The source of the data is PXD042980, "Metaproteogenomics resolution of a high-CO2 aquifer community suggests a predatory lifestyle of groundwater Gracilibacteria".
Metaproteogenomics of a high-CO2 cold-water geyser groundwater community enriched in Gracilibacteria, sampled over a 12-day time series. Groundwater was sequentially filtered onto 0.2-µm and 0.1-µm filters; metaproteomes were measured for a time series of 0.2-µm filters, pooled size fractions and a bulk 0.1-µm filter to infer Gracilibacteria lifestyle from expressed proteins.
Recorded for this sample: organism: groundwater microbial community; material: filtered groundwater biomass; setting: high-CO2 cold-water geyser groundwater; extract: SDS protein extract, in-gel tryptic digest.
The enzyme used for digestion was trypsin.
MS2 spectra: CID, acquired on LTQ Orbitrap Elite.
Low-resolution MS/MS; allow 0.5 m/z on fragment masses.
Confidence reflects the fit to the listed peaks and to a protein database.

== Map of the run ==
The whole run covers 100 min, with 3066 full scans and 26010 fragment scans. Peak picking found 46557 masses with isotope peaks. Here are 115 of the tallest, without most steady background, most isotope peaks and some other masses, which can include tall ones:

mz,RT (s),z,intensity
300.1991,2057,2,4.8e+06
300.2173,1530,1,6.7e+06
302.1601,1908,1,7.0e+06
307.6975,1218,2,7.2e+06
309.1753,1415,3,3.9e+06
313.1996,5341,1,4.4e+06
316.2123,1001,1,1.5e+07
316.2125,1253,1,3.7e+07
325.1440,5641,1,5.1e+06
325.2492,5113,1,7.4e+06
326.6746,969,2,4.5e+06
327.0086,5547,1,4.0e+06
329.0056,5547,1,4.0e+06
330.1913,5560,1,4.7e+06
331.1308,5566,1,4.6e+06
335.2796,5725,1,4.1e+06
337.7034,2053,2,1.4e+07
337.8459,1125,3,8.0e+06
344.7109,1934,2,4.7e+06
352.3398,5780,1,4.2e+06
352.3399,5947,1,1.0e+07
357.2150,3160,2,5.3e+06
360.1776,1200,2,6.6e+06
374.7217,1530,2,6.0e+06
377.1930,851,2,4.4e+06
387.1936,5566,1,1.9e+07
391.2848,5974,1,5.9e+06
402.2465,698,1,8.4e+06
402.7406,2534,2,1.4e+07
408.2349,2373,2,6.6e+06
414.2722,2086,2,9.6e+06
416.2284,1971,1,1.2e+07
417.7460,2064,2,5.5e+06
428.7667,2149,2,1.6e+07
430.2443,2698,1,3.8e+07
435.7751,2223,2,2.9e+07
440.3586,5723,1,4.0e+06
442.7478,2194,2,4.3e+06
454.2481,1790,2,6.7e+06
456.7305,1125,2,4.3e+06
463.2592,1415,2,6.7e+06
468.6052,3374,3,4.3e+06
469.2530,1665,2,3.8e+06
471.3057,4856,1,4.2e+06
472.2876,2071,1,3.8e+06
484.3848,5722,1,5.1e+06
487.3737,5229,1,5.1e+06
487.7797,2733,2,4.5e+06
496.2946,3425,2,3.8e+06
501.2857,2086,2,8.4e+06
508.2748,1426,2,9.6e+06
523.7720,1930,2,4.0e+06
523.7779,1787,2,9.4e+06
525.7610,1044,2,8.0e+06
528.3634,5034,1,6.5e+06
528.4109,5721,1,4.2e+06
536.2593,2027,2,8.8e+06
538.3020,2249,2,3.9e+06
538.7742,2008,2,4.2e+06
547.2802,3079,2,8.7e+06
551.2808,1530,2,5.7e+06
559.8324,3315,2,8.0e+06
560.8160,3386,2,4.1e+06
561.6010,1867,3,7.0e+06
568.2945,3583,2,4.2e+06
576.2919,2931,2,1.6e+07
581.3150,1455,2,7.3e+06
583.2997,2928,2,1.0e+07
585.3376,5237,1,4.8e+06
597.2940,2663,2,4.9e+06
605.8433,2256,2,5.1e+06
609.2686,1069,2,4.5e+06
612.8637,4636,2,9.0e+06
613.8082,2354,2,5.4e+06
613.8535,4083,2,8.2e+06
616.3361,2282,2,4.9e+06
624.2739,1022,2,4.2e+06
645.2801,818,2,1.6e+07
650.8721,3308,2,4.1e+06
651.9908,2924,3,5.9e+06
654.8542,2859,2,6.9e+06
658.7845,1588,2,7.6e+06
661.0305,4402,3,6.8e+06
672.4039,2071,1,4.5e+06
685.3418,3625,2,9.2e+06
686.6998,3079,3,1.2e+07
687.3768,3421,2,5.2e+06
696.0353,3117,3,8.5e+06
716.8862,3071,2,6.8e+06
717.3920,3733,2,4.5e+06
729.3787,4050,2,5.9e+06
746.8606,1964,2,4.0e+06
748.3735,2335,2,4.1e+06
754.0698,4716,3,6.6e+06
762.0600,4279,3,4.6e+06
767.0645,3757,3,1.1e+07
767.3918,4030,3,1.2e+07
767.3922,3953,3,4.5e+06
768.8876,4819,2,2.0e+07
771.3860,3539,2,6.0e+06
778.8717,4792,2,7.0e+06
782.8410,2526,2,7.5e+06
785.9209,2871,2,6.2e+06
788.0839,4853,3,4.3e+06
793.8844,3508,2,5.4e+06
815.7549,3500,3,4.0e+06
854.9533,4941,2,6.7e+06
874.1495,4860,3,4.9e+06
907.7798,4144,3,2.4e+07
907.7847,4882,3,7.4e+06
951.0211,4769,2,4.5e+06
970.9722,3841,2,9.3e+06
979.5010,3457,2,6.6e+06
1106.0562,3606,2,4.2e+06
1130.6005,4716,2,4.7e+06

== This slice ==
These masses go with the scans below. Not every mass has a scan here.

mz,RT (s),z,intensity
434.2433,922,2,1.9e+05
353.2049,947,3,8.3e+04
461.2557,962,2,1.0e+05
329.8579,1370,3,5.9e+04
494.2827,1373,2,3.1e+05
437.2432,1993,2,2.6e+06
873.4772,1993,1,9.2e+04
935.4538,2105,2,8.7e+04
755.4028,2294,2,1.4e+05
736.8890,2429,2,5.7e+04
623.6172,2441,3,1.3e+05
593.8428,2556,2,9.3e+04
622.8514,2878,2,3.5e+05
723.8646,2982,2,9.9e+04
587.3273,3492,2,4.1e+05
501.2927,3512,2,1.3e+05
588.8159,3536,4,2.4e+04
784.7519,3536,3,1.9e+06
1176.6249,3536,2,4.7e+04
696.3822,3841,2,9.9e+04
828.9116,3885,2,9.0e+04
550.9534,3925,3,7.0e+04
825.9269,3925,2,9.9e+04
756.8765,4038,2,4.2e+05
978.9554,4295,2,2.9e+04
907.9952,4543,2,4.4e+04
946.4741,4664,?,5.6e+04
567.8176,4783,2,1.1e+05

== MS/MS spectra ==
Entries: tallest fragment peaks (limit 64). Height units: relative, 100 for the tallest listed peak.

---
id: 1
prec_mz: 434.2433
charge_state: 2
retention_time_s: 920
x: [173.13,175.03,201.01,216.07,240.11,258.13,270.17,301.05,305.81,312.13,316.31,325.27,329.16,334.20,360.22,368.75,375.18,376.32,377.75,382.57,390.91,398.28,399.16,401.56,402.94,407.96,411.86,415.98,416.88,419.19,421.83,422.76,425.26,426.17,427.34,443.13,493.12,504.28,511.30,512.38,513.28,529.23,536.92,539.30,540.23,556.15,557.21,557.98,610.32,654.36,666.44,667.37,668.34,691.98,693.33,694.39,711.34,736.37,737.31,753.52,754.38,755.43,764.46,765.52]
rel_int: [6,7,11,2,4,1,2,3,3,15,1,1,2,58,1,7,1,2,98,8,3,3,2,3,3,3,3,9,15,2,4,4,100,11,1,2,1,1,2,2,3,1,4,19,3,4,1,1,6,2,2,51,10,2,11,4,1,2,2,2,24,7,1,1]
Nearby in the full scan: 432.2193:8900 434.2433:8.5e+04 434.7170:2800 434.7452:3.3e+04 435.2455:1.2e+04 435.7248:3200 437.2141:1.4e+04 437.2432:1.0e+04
Best candidate: ISGANLHR (prob. 70%); else LSGANLHR (prob. 25%)
Fragment assignments, assuming the first: 173.13 = a2, 175.03 = y1, 201.01 = b2, 240.11 = b3-H2O, 270.17 = y4++, 305.81 = y5++, 312.13 = y2, 329.16 = b4, 334.20 = y6++, 377.75 = y7++, 539.30 = y4, 540.23 = y4 isotope, 556.15 = b6, 557.21 = b6 isotope, 610.32 = y5, 667.37 = y6, 668.34 = y6 isotope, 693.33 = b7, 694.39 = b7 isotope, 737.31 = y7-NH3, 754.38 = y7, 755.43 = y7 isotope

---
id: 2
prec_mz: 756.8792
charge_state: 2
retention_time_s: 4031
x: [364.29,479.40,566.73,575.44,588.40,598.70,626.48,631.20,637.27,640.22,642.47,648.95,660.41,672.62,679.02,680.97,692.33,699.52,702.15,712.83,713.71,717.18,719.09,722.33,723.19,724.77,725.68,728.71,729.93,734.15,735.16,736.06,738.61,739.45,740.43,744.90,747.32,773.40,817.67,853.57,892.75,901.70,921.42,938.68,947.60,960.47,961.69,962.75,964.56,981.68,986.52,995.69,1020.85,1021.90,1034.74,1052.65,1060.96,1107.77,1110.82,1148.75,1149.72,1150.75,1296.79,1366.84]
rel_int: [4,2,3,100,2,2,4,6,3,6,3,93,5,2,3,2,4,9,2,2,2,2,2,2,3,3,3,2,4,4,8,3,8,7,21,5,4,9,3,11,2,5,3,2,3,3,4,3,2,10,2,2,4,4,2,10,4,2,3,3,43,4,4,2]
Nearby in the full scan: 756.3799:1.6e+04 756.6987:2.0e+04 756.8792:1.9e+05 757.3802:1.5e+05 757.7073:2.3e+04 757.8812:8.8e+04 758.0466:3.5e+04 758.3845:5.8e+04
Best candidate: SEFPAQINFNFAK (prob. 99%)
Fragment assignments: 364.29 = b3, 479.40 = y4, 575.44 = y10++, 626.48 = y5, 642.47 = b6-H2O, 648.95 = y11++, 660.41 = b6, 740.43 = y6, 773.40 = b7, 853.57 = y7, 964.56 = y8-NH3, 981.68 = y8, 1052.65 = y9, 1148.75 = b10, 1149.72 = y10, 1150.75 = y10 isotope, 1296.79 = y11, 1366.84 = b12

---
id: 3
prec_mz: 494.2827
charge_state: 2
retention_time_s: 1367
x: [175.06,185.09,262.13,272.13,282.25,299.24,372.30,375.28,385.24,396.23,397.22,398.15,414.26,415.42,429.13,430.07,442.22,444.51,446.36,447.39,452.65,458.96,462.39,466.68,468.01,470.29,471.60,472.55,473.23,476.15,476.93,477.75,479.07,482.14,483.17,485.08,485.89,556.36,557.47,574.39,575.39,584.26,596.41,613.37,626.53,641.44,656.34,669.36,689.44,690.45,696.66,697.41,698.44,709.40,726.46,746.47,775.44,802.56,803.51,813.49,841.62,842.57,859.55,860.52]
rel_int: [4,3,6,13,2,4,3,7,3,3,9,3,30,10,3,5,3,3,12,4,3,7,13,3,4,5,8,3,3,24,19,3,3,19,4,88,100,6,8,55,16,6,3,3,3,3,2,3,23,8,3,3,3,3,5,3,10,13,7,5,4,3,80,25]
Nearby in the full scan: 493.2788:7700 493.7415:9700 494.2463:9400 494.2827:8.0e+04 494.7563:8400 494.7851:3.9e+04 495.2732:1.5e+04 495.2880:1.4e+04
Best candidate: KGIDQAISR (prob. 99%)
Fragment assignments: 262.13 = y2, 282.25 = b3-NH3, 299.24 = b3, 375.28 = y3, 396.23 = b4-H2O, 397.22 = b4-NH3, 398.15 = b4-NH3 isotope, 414.26 = b4, 415.42 = b4 isotope, 446.36 = y4, 447.39 = y4 isotope, 485.08 = prec-H2O++, 556.36 = y5-H2O, 557.47 = y5-NH3, 574.39 = y5, 575.39 = y5 isotope, 596.41 = b6-NH3, 613.37 = b6, 689.44 = y6, 690.45 = y6 isotope, 709.40 = b7-NH3, 726.46 = b7, 802.56 = y7, 803.51 = y7 isotope, 813.49 = b8, 841.62 = y8-H2O, 859.55 = y8, 860.52 = y8 isotope

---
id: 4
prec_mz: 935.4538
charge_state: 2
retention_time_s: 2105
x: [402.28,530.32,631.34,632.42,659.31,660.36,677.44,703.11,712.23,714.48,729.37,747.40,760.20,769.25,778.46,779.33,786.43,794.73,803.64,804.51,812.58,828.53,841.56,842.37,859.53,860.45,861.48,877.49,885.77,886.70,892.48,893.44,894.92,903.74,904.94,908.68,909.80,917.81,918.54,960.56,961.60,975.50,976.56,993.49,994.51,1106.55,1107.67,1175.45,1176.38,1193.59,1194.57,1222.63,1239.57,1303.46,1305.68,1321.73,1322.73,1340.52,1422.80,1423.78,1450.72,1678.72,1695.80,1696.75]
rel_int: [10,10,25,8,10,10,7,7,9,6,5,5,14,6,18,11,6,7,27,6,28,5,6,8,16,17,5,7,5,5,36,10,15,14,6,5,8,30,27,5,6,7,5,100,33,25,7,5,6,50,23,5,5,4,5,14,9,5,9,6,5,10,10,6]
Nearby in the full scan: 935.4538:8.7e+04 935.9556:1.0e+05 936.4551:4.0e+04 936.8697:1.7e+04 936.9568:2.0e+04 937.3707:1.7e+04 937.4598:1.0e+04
Best candidate: FVSNTQSITNM[Oxidation]TQQVR (prob. 90%)
Fragment assignments: 402.28 = y3, 530.32 = y4, 631.34 = y5, 632.42 = y5 isotope, 659.31 = b6-H2O, 677.44 = b6, 747.40 = b7-NH3, 778.46 = y6, 779.33 = y6 isotope, 803.64 = y14-H2O++, 812.58 = y14++, 859.53 = b8-H2O, 860.45 = b8-NH3, 861.48 = b8-NH3 isotope, 877.49 = b8, 892.48 = y7, 893.44 = y7 isotope, 960.56 = b9-H2O, 961.60 = b9-NH3, 975.50 = y8-H2O, 993.49 = y8, 994.51 = y8 isotope, 1106.55 = y9, 1107.67 = y9 isotope, 1193.59 = y10, 1194.57 = y10 isotope, 1222.63 = b11-NH3, 1239.57 = b11, 1321.73 = y11, 1322.73 = y11 isotope, 1340.52 = b12, 1422.80 = y12, 1423.78 = y12 isotope, 1450.72 = b13-H2O, 1678.72 = b15-NH3, 1695.80 = b15, 1696.75 = b15 isotope

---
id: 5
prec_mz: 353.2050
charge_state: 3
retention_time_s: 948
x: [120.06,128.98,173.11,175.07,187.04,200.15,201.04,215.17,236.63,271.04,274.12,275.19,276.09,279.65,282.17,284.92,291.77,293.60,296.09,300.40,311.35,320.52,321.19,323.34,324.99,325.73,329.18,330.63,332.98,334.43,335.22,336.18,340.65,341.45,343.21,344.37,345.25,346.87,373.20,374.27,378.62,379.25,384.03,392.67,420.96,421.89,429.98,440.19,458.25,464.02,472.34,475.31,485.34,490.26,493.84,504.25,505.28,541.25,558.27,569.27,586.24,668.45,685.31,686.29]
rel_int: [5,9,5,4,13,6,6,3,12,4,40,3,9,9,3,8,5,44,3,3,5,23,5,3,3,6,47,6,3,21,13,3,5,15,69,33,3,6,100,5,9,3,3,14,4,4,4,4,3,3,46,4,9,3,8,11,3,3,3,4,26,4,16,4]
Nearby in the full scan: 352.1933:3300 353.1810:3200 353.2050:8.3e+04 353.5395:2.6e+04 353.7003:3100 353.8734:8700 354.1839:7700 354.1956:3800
Best candidate: AALDTNVVVR (prob. 99%)
Fragment assignments: 175.07 = y1, 187.04 = y3++, 236.63 = b5++ or y4++, 274.12 = y2, 293.60 = b6++ or y5++, 343.21 = b7++, 373.20 = y3, 374.27 = y3 isotope, 392.67 = b8++ or y7-H2O++, 458.25 = y8++, 472.34 = y4, 493.84 = y9++, 586.24 = b6 or y5, 685.31 = b7, 686.29 = b7 isotope

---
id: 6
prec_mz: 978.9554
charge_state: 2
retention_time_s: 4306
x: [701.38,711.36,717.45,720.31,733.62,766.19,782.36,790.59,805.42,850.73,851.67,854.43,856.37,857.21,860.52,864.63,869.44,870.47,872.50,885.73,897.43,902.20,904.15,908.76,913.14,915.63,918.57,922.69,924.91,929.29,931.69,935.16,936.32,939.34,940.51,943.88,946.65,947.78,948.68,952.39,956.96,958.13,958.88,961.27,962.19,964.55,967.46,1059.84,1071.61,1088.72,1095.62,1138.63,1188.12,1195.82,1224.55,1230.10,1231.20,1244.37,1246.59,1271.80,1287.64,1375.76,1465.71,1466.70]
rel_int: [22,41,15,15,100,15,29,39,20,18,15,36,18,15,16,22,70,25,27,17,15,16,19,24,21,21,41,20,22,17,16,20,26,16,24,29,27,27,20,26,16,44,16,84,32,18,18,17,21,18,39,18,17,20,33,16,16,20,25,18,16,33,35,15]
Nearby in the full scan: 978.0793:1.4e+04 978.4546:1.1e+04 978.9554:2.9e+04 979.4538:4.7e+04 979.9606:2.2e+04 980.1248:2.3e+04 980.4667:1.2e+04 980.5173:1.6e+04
Best candidate: DYVNPGSEILSAEM[Oxidation]M[Oxidation]LR (prob. 99%)
Fragment assignments: 711.36 = y5, 733.62 = y13++, 782.36 = y6, 790.59 = y14++, 869.44 = y7, 870.47 = y7 isotope, 1095.62 = y9, 1224.55 = y10, 1246.59 = b12, 1375.76 = b13, 1465.71 = y13, 1466.70 = y13 isotope

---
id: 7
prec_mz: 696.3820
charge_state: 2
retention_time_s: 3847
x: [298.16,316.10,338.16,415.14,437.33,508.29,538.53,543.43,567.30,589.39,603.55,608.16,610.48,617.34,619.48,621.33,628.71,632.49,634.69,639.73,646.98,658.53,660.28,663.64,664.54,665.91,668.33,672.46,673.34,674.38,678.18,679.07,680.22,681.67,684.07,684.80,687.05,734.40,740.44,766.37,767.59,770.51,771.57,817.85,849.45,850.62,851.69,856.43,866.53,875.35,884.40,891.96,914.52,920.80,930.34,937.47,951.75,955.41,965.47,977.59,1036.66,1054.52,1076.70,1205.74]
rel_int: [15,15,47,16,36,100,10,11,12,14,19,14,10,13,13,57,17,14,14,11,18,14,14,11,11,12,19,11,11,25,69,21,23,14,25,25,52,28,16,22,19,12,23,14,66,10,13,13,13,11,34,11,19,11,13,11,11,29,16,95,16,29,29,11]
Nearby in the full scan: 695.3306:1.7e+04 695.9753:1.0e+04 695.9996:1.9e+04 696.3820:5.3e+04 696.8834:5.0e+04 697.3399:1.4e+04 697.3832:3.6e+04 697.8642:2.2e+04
Best candidate: VSEVQDLIAVYR (prob. 99%)
Fragment assignments: 298.16 = b3-H2O, 316.10 = b3, 338.16 = y2, 415.14 = b4, 437.33 = y3, 508.29 = y4, 603.55 = y10++, 621.33 = y5, 646.98 = y11++, 687.05 = prec-H2O++, 734.40 = y6, 849.45 = y7, 850.62 = y7 isotope, 866.53 = b8-H2O, 884.40 = b8, 937.47 = b9-H2O, 955.41 = b9, 977.59 = y8, 1054.52 = b10, 1076.70 = y9, 1205.74 = y10

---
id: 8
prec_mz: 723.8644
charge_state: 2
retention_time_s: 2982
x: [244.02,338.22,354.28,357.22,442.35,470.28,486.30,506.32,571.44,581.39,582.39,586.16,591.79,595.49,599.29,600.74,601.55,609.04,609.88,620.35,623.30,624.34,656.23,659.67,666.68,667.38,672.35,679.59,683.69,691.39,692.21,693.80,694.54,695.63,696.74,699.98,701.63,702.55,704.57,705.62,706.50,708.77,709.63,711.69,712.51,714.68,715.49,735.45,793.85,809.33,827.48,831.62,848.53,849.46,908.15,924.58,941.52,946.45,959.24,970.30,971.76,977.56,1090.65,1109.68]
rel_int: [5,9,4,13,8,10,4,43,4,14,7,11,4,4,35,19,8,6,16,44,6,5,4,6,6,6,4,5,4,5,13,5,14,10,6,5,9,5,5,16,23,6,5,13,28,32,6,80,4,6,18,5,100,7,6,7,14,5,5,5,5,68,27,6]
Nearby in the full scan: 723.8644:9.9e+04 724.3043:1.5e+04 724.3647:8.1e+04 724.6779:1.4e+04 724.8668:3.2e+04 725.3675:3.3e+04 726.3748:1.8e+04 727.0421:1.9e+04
Best candidate: LDQLEIDNPAYR (prob. 99%)
Fragment assignments: 338.22 = y2, 357.22 = b3, 442.35 = a4, 470.28 = b4, 506.32 = y4, 571.44 = a5, 581.39 = b5-H2O, 599.29 = b5, 609.88 = y10++, 620.35 = y5, 667.38 = y11++, 694.54 = b6-H2O, 712.51 = b6, 714.68 = prec-H2O++, 735.45 = y6, 827.48 = b7, 848.53 = y7, 849.46 = y7 isotope, 924.58 = b8-NH3, 941.52 = b8, 977.56 = y8, 1090.65 = y9, 1109.68 = b10

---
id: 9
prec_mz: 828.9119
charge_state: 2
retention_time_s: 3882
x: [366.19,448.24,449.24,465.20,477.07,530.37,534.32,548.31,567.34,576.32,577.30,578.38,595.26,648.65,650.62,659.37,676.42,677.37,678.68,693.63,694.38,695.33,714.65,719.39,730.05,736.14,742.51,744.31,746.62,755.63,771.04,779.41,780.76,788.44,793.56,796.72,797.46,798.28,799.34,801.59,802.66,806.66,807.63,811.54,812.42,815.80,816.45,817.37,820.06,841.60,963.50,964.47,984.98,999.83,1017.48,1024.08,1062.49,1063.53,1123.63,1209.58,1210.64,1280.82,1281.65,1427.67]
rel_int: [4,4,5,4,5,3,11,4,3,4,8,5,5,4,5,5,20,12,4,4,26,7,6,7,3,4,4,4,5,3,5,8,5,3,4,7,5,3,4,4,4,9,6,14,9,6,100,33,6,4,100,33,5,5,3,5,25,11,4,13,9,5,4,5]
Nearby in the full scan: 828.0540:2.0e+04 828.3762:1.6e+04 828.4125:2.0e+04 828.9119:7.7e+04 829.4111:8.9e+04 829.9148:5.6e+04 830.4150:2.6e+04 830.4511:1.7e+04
Best candidate: TQFAFVFPGQGSQSR (prob. 99%)
Fragment assignments: 448.24 = b4, 534.32 = y5, 567.34 = a5, 577.30 = b5-H2O, 595.26 = b5, 676.42 = b6-H2O, 694.38 = b6, 695.33 = b6 isotope, 719.39 = y7, 799.34 = y8-NH3, 816.45 = y8, 817.37 = y8 isotope, 820.06 = prec-H2O++, 841.60 = b7, 963.50 = y9, 964.47 = y9 isotope, 1062.49 = y10, 1063.53 = y10 isotope, 1123.63 = b10, 1209.58 = y11, 1210.64 = y11 isotope, 1280.82 = y12, 1281.65 = y12 isotope, 1427.67 = y13

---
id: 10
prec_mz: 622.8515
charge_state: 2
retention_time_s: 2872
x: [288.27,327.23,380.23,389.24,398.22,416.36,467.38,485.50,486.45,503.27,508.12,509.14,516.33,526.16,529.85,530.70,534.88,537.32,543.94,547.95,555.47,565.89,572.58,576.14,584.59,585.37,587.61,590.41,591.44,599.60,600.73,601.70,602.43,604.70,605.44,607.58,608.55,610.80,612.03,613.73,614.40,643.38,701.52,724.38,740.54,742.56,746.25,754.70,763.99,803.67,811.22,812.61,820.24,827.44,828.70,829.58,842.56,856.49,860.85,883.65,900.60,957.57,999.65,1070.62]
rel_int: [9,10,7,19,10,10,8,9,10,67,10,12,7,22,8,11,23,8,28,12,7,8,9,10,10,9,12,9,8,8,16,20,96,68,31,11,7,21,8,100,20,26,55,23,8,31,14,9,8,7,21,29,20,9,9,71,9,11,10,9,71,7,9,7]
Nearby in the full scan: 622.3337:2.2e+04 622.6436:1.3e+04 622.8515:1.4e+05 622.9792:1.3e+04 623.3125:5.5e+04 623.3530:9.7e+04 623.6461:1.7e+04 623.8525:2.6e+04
Best candidate: ASSVAQVVNTLR (prob. 99%)
Fragment assignments: 288.27 = y2, 327.23 = b4-H2O, 389.24 = y3, 398.22 = b5-H2O, 416.36 = b5, 503.27 = y4, 516.33 = a6, 543.94 = y10++, 587.61 = y11++, 602.43 = y5, 613.73 = prec-H2O++, 643.38 = b7, 701.52 = y6, 724.38 = b8-H2O, 742.56 = b8, 829.58 = y7, 856.49 = b9, 900.60 = y8, 957.57 = b10, 999.65 = y9, 1070.62 = b11

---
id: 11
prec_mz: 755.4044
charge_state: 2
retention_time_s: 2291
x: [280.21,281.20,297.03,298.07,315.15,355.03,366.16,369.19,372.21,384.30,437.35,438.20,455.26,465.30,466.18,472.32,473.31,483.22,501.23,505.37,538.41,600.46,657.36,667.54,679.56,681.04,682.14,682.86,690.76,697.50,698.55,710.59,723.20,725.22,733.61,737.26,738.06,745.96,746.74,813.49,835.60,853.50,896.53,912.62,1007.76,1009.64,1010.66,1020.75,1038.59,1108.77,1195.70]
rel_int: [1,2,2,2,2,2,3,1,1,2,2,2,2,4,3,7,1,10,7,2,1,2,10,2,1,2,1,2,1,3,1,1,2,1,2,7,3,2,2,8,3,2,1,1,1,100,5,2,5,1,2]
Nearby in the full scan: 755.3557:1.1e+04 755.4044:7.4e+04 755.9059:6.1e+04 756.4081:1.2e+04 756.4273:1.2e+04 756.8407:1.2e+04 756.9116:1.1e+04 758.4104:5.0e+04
Best candidate: EGQSVPVGVGQPTVR (prob. 99%)
Fragment assignments: 297.03 = b3-H2O, 298.07 = b3-NH3, 472.32 = y4, 483.22 = b5-H2O, 501.23 = b5, 657.36 = y6, 697.50 = b7, 698.55 = b7 isotope, 737.26 = b8-NH3, 738.06 = b8-NH3 isotope, 813.49 = y8, 835.60 = b9-H2O, 853.50 = b9, 1009.64 = y10, 1010.66 = y10 isotope, 1038.59 = b11, 1195.70 = y12

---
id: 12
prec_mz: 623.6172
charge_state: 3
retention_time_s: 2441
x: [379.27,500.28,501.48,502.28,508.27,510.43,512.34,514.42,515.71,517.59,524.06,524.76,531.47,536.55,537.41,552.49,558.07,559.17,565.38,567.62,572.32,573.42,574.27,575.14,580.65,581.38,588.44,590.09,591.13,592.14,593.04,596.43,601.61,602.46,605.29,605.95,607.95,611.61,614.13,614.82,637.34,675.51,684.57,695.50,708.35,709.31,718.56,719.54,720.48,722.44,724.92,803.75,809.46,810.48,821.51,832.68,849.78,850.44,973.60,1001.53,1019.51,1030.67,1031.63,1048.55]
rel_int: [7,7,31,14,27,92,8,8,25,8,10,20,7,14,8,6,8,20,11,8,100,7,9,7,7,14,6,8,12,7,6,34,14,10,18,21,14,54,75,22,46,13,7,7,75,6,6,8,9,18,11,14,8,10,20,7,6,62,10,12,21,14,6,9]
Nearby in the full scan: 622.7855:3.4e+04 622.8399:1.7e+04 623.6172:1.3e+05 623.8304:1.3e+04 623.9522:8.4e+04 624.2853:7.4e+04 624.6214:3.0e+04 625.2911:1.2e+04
Best candidate: M[Oxidation]PSAVGYQPTLAEEM[Oxidation]GR (prob. 90%)
Fragment assignments: 379.27 = y3, 501.48 = y9-H2O++, 508.27 = y4, 510.43 = y9++, 524.76 = b10++, 559.17 = b6, 572.32 = b11-H2O++, 574.27 = y10++, 581.38 = b11++, 607.95 = b12-H2O++, 637.34 = y5, 675.51 = y12-H2O++, 684.57 = y12++, 708.35 = y6, 709.31 = y6 isotope, 722.44 = b7, 724.92 = y13-H2O++, 810.48 = b15-H2O++, 821.51 = y7, 850.44 = b8, 1001.53 = y9-H2O, 1019.51 = y9, 1048.55 = b10

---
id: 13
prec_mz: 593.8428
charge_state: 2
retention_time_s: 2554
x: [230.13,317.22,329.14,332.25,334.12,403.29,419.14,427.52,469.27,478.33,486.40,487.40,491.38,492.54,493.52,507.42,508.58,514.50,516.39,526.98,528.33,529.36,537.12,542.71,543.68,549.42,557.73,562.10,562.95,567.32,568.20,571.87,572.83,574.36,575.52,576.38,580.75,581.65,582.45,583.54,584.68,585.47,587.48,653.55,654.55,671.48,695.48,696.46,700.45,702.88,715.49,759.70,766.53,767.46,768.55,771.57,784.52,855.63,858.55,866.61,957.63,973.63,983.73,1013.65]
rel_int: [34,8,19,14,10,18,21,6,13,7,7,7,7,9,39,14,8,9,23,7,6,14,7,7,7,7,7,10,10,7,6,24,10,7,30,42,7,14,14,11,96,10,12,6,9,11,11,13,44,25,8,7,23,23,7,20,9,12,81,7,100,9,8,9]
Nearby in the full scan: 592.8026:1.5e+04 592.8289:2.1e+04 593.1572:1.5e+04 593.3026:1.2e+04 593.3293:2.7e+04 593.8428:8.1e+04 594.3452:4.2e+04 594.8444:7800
Best candidate: TQVSAIALAGAGK (prob. 99%)
Fragment assignments: 230.13 = b2, 329.14 = b3, 332.25 = y4, 403.29 = y5, 469.27 = b5-H2O, 487.40 = b5, 516.39 = y6, 582.45 = b6-H2O, 584.68 = prec-H2O++, 587.48 = y7, 653.55 = b7-H2O, 671.48 = b7, 700.45 = y8, 766.53 = b8-H2O, 767.46 = b8-NH3, 768.55 = b8-NH3 isotope, 771.57 = y9, 784.52 = b8, 855.63 = b9, 858.55 = y10, 957.63 = y11, 983.73 = b11

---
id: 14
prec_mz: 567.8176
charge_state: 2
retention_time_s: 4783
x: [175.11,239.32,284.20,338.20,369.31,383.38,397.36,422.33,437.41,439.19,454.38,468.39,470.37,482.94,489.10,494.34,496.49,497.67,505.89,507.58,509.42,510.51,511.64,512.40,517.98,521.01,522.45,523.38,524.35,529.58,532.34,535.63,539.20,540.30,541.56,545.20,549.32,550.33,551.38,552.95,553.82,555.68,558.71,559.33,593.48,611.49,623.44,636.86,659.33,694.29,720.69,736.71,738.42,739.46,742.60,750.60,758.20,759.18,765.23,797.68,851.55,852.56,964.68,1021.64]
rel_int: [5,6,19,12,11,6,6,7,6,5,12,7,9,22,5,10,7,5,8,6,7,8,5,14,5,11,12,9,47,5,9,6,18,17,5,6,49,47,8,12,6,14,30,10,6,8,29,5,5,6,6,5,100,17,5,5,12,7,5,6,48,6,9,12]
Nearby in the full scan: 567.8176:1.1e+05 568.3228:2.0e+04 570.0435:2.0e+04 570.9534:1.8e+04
Best candidate: LGLLDVWYR (prob. 99%)
Fragment assignments: 175.11 = y1, 284.20 = b3, 338.20 = y2, 397.36 = b4, 482.94 = y7++, 494.34 = b5-H2O, 512.40 = b5, 524.35 = y3, 558.71 = prec-H2O++, 593.48 = b6-H2O, 611.49 = b6, 623.44 = y4, 738.42 = y5, 739.46 = y5 isotope, 797.68 = b7, 851.55 = y6, 852.56 = y6 isotope, 964.68 = y7, 1021.64 = y8

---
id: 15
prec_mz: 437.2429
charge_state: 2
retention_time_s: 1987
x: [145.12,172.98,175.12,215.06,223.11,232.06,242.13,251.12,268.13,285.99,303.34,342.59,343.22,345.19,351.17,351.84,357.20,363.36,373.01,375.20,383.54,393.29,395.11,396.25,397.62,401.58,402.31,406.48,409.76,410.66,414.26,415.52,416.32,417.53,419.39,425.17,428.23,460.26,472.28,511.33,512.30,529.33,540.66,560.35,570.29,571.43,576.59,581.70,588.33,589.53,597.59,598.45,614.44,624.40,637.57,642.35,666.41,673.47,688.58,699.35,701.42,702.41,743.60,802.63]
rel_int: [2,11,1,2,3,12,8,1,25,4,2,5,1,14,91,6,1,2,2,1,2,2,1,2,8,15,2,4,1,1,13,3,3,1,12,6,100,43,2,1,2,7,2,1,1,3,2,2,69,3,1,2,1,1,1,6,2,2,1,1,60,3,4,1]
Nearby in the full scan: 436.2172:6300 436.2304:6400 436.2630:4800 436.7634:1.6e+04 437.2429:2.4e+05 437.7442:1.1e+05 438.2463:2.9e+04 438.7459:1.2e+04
Best candidate: ATLQDLGR (prob. 99%)
Fragment assignments: 145.12 = a2, 172.98 = b2, 215.06 = y2-NH3, 232.06 = y2, 268.13 = b3-H2O, 345.19 = y3, 351.17 = y6++, 401.58 = y7++, 414.26 = b4, 428.23 = prec-H2O++, 460.26 = y4, 512.30 = b5-NH3, 529.33 = b5, 588.33 = y5, 589.53 = y5 isotope, 642.35 = b6, 701.42 = y6, 702.41 = y6 isotope

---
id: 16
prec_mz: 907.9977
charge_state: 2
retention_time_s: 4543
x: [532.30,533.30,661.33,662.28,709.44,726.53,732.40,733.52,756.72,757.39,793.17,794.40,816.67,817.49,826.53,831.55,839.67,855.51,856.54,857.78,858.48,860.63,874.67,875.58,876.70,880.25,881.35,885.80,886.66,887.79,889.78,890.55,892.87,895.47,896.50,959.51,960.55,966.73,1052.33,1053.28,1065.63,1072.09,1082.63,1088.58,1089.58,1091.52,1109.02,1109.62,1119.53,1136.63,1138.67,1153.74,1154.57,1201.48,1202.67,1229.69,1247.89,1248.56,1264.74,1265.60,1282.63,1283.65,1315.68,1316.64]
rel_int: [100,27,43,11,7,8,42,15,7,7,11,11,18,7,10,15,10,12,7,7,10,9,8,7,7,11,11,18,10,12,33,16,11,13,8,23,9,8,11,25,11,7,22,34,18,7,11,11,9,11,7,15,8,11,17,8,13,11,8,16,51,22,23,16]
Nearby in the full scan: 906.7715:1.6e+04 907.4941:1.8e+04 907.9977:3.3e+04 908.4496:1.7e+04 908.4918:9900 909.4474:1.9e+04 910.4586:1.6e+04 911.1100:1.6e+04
Best candidate: VQSALNLEQVAEPFIR with an M+1 precursor (prob. 99%)
Fragment assignments: 532.30 = y4, 533.30 = y4 isotope, 661.33 = y5, 662.28 = y5 isotope, 709.44 = b7-NH3, 726.53 = b7, 732.40 = y6, 733.52 = y6 isotope, 831.55 = y7, 855.51 = b8, 856.54 = b8 isotope, 959.51 = y8, 960.55 = y8 isotope, 1065.63 = b10-NH3, 1082.63 = b10, 1088.58 = y9, 1089.58 = y9 isotope, 1136.63 = b11-NH3, 1153.74 = b11, 1154.57 = b11 isotope, 1264.74 = b12-H2O, 1265.60 = b12-NH3, 1282.63 = b12, 1283.65 = b12 isotope, 1315.68 = y11, 1316.64 = y11 isotope

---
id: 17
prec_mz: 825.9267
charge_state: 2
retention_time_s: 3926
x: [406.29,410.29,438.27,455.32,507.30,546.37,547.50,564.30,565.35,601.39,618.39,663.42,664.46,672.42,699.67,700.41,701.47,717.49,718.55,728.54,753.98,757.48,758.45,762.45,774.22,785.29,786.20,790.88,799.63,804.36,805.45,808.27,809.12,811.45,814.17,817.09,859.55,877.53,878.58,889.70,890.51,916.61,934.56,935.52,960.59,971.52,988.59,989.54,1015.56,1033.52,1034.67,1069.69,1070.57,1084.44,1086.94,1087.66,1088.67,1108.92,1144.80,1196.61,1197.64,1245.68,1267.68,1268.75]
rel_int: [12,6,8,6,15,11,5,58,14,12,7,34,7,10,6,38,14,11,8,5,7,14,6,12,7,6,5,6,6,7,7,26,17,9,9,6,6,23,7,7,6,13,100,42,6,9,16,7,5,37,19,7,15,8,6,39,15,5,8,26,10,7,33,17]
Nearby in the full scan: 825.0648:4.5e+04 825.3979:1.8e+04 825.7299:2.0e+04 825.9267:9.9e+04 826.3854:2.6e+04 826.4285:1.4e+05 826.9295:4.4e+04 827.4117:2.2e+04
Best candidate: GNLVAYVGDVVGTGSSR (prob. 99%)
Fragment assignments: 406.29 = y4, 438.27 = b5-NH3, 455.32 = b5, 507.30 = y5, 546.37 = y6-H2O, 547.50 = y6-H2O isotope, 564.30 = y6, 565.35 = y6 isotope, 601.39 = b6-NH3, 618.39 = b6, 663.42 = y7, 664.46 = y7 isotope, 700.41 = b7-NH3, 701.47 = b7-NH3 isotope, 717.49 = b7, 757.48 = b8-NH3, 758.45 = b8-NH3 isotope, 762.45 = y8, 817.09 = prec-H2O++, 859.55 = y9-H2O, 877.53 = y9, 878.58 = y9 isotope, 934.56 = y10, 935.52 = y10 isotope, 960.59 = a10, 971.52 = b10-NH3, 988.59 = b10, 989.54 = b10 isotope, 1015.56 = y11-H2O, 1033.52 = y11, 1034.67 = y11 isotope, 1069.69 = b11-H2O, 1070.57 = b11-NH3, 1087.66 = b11, 1088.67 = b11 isotope, 1144.80 = b12, 1196.61 = y12, 1197.64 = y12 isotope, 1245.68 = b13, 1267.68 = y13, 1268.75 = y13 isotope

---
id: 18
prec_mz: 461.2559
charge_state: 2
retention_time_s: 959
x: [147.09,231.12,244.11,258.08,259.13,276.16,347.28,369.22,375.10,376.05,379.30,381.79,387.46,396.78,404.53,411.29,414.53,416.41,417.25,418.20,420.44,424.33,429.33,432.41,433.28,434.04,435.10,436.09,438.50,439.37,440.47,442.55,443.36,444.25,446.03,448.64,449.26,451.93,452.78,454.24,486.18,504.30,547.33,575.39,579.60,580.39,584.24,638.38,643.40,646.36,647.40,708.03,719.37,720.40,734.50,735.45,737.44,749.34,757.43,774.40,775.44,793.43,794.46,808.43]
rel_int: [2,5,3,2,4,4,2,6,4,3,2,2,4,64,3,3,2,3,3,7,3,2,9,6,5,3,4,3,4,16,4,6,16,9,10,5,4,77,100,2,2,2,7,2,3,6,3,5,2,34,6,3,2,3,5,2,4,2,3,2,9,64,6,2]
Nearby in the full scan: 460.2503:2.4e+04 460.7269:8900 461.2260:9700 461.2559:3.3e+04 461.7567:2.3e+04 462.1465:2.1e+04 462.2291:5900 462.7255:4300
Best candidate: KFVEAAEK (prob. 90%)
Fragment assignments: 147.09 = y1, 418.20 = y4, 451.93 = prec-H2O++, 504.30 = b4, 575.39 = b5, 646.36 = y6, 647.40 = y6 isotope, 757.43 = b7-H2O, 775.44 = b7, 793.43 = y7, 794.46 = y7 isotope

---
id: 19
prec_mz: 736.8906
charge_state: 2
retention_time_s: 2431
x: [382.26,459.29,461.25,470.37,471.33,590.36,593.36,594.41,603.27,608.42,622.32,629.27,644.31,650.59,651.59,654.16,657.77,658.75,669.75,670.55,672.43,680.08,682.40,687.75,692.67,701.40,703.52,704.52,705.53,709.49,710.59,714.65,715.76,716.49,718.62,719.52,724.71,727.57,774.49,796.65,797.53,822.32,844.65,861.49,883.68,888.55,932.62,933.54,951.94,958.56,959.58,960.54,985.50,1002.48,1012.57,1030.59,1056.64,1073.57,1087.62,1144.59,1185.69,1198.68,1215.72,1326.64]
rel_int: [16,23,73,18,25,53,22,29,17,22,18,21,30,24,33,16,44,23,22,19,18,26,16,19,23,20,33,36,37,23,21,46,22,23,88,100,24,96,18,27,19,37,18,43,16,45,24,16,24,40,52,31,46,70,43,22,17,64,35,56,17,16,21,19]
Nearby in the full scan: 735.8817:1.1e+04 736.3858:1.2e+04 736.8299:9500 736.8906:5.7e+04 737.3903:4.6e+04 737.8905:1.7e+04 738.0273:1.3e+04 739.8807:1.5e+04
Best candidate: SAVAAANNALESVQK (prob. 99%)
Fragment assignments: 382.26 = b5-H2O, 461.25 = y4, 471.33 = b6, 590.36 = y5, 608.42 = y12++, 657.77 = y13++, 682.40 = b8-NH3, 703.52 = y6, 727.57 = prec-H2O++, 774.49 = y7, 888.55 = y8, 1002.48 = y9, 1012.57 = b11, 1073.57 = y10, 1144.59 = y11, 1198.68 = b13, 1215.72 = y12, 1326.64 = b14

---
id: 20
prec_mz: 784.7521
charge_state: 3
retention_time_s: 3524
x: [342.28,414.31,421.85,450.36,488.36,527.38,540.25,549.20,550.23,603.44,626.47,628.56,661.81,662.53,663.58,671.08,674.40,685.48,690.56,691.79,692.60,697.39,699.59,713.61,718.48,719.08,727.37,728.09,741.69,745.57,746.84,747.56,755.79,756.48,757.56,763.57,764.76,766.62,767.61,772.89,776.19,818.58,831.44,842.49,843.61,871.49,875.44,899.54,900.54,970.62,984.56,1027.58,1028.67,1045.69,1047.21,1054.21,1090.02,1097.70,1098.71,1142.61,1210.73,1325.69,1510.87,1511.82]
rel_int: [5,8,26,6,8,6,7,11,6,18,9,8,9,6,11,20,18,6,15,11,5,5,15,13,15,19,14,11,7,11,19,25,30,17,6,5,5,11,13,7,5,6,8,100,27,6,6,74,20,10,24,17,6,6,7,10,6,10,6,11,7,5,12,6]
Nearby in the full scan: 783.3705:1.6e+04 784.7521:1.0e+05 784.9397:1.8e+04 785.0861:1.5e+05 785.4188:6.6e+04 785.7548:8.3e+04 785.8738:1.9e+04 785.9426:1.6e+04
Best candidate: IEVGKENTIIIDGAGPAADIEAR (prob. 99%)
Fragment assignments: 342.28 = b3, 421.85 = y8++, 450.36 = y9++, 488.36 = y4, 527.38 = b5, 603.44 = y5, 663.58 = b12++, 671.08 = y20+++, 674.40 = y6, 718.48 = b14-H2O++, 727.37 = b14++ or y7-H2O, 745.57 = y7, 755.79 = b15++, 842.49 = y8, 843.61 = y8 isotope, 871.49 = b8, 875.44 = b18++, 899.54 = y9, 900.54 = y9 isotope, 970.62 = y10, 984.56 = b9, 1027.58 = y11, 1028.67 = y11 isotope, 1054.21 = b21++, 1097.70 = b10, 1098.71 = b10 isotope, 1142.61 = y12, 1210.73 = b11, 1325.69 = b12, 1510.87 = b15, 1511.82 = b15 isotope

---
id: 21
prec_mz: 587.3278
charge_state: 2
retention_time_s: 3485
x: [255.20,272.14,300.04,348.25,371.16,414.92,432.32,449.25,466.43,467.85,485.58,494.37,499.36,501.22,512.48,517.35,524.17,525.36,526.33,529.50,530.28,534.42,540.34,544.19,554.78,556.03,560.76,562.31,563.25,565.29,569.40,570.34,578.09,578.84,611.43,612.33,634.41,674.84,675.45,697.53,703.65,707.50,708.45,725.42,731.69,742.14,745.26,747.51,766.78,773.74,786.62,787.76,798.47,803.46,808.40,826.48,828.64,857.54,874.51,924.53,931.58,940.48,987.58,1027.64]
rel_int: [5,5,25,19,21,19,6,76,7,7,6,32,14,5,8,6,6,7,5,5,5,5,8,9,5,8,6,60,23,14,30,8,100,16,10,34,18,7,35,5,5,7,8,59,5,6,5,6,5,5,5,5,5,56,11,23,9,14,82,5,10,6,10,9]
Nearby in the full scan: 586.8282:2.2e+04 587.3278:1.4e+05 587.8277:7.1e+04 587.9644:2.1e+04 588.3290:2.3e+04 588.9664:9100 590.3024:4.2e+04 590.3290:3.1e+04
Best candidate: DAIAQILTNSK (prob. 99%)
Fragment assignments: 272.14 = a3, 300.04 = b3, 348.25 = y3, 371.16 = b4, 449.25 = y4, 494.37 = y9++, 499.36 = b5, 562.31 = y5, 563.25 = y5 isotope, 578.09 = prec-H2O++, 612.33 = b6, 675.45 = y6, 707.50 = b7-H2O, 708.45 = b7-NH3, 725.42 = b7, 798.47 = a8, 803.46 = y7, 808.40 = b8-H2O, 826.48 = b8, 857.54 = y8-NH3, 874.51 = y8, 940.48 = b9, 987.58 = y9, 1027.64 = b10

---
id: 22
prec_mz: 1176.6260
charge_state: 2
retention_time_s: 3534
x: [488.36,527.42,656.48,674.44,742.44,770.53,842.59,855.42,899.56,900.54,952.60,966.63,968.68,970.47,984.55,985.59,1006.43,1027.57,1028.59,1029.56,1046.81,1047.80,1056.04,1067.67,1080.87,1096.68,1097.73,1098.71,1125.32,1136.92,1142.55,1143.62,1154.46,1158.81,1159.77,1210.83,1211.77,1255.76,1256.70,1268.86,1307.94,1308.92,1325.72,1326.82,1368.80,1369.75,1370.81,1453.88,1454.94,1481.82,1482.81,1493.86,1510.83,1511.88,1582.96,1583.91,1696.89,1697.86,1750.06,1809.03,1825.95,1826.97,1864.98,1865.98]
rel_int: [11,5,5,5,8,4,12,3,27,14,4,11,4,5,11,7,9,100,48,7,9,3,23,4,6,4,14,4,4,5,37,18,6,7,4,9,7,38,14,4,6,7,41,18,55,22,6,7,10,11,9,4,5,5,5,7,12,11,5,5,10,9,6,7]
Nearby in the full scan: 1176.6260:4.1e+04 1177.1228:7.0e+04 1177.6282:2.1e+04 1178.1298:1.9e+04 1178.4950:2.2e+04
Same neutral mass as scan 20, at another charge and at about the same time. Shared peaks include scan 20's b15, y4, y6, y8, y9, y10, y11 and y12.
Best candidate: IEVGKENTIIIDGAGPAADIEAR (prob. 99%)
Fragment assignments: 488.36 = y4, 527.42 = b5, 674.44 = y6, 742.44 = a7, 770.53 = b7, 842.59 = y8, 899.56 = y9, 900.54 = y9 isotope, 952.60 = y10-H2O, 966.63 = b9-H2O, 968.68 = y19-H2O++, 970.47 = y10, 984.55 = b9, 985.59 = b9 isotope, 1006.43 = y20++, 1027.57 = y11, 1028.59 = y11 isotope, 1046.81 = y21-H2O++, 1056.04 = y21++, 1097.73 = b10, 1098.71 = b10 isotope, 1142.55 = y12, 1143.62 = y12 isotope, 1210.83 = b11, 1211.77 = b11 isotope, 1255.76 = y13, 1256.70 = y13 isotope, 1325.72 = b12, 1326.82 = b12 isotope, 1368.80 = y14, 1369.75 = y14 isotope, 1453.88 = b14, 1481.82 = y15, 1482.81 = y15 isotope, 1493.86 = b15-NH3, 1510.83 = b15, 1582.96 = y16, 1696.89 = y17, 1697.86 = y17 isotope, 1750.06 = b18, 1809.03 = y18-NH3, 1825.95 = y18, 1826.97 = y18 isotope, 1864.98 = b19, 1865.98 = b19 isotope

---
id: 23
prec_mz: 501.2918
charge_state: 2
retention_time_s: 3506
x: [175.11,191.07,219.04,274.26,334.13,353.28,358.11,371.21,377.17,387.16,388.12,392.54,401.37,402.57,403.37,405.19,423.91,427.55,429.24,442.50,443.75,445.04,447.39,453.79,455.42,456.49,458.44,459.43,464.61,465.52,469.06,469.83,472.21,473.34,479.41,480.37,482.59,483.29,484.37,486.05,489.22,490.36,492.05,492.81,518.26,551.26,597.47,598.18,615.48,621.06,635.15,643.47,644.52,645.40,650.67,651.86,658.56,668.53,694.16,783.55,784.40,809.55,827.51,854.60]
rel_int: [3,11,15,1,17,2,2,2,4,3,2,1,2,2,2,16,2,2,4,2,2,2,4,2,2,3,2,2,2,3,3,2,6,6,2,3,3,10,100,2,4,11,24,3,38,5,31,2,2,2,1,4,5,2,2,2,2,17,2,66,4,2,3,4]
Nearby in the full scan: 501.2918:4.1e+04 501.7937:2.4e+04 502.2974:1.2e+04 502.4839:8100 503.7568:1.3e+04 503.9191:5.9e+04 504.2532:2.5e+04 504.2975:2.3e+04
Best candidate: FADALPLVR (prob. 99%)
Fragment assignments: 175.11 = y1, 191.07 = a2, 219.04 = b2, 334.13 = b3, 377.17 = a4, 405.19 = b4, 484.37 = y4, 490.36 = a5, 492.05 = prec-H2O++, 518.26 = b5, 597.47 = y5, 668.53 = y6, 783.55 = y7, 784.40 = y7 isotope, 827.51 = b8, 854.60 = y8

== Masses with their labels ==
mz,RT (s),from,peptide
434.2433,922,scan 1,ISGANLHR (I or L uncertain)
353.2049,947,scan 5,AALDTNVVVR
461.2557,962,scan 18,KFVEAAEK
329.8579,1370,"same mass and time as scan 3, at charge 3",KGIDQAISR
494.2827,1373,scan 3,KGIDQAISR
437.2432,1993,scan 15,ATLQDLGR
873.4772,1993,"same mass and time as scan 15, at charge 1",ATLQDLGR
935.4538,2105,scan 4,FVSNTQSITNM[Oxidation]TQQVR
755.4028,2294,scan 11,EGQSVPVGVGQPTVR
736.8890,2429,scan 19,SAVAAANNALESVQK
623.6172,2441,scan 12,M[Oxidation]PSAVGYQPTLAEEM[Oxidation]GR
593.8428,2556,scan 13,TQVSAIALAGAGK
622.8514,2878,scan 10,ASSVAQVVNTLR
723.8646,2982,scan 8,LDQLEIDNPAYR
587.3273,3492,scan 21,DAIAQILTNSK
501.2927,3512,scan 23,FADALPLVR
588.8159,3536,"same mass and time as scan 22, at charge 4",IEVGKENTIIIDGAGPAADIEAR
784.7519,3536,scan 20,IEVGKENTIIIDGAGPAADIEAR
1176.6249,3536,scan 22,IEVGKENTIIIDGAGPAADIEAR
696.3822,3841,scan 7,VSEVQDLIAVYR
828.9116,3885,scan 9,TQFAFVFPGQGSQSR
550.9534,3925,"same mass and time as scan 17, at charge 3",GNLVAYVGDVVGTGSSR
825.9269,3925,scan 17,GNLVAYVGDVVGTGSSR
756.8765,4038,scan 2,SEFPAQINFNFAK
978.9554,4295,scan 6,DYVNPGSEILSAEM[Oxidation]M[Oxidation]LR
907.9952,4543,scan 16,VQSALNLEQVAEPFIR with an M+1 precursor
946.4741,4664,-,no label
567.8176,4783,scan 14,LGLLDVWYR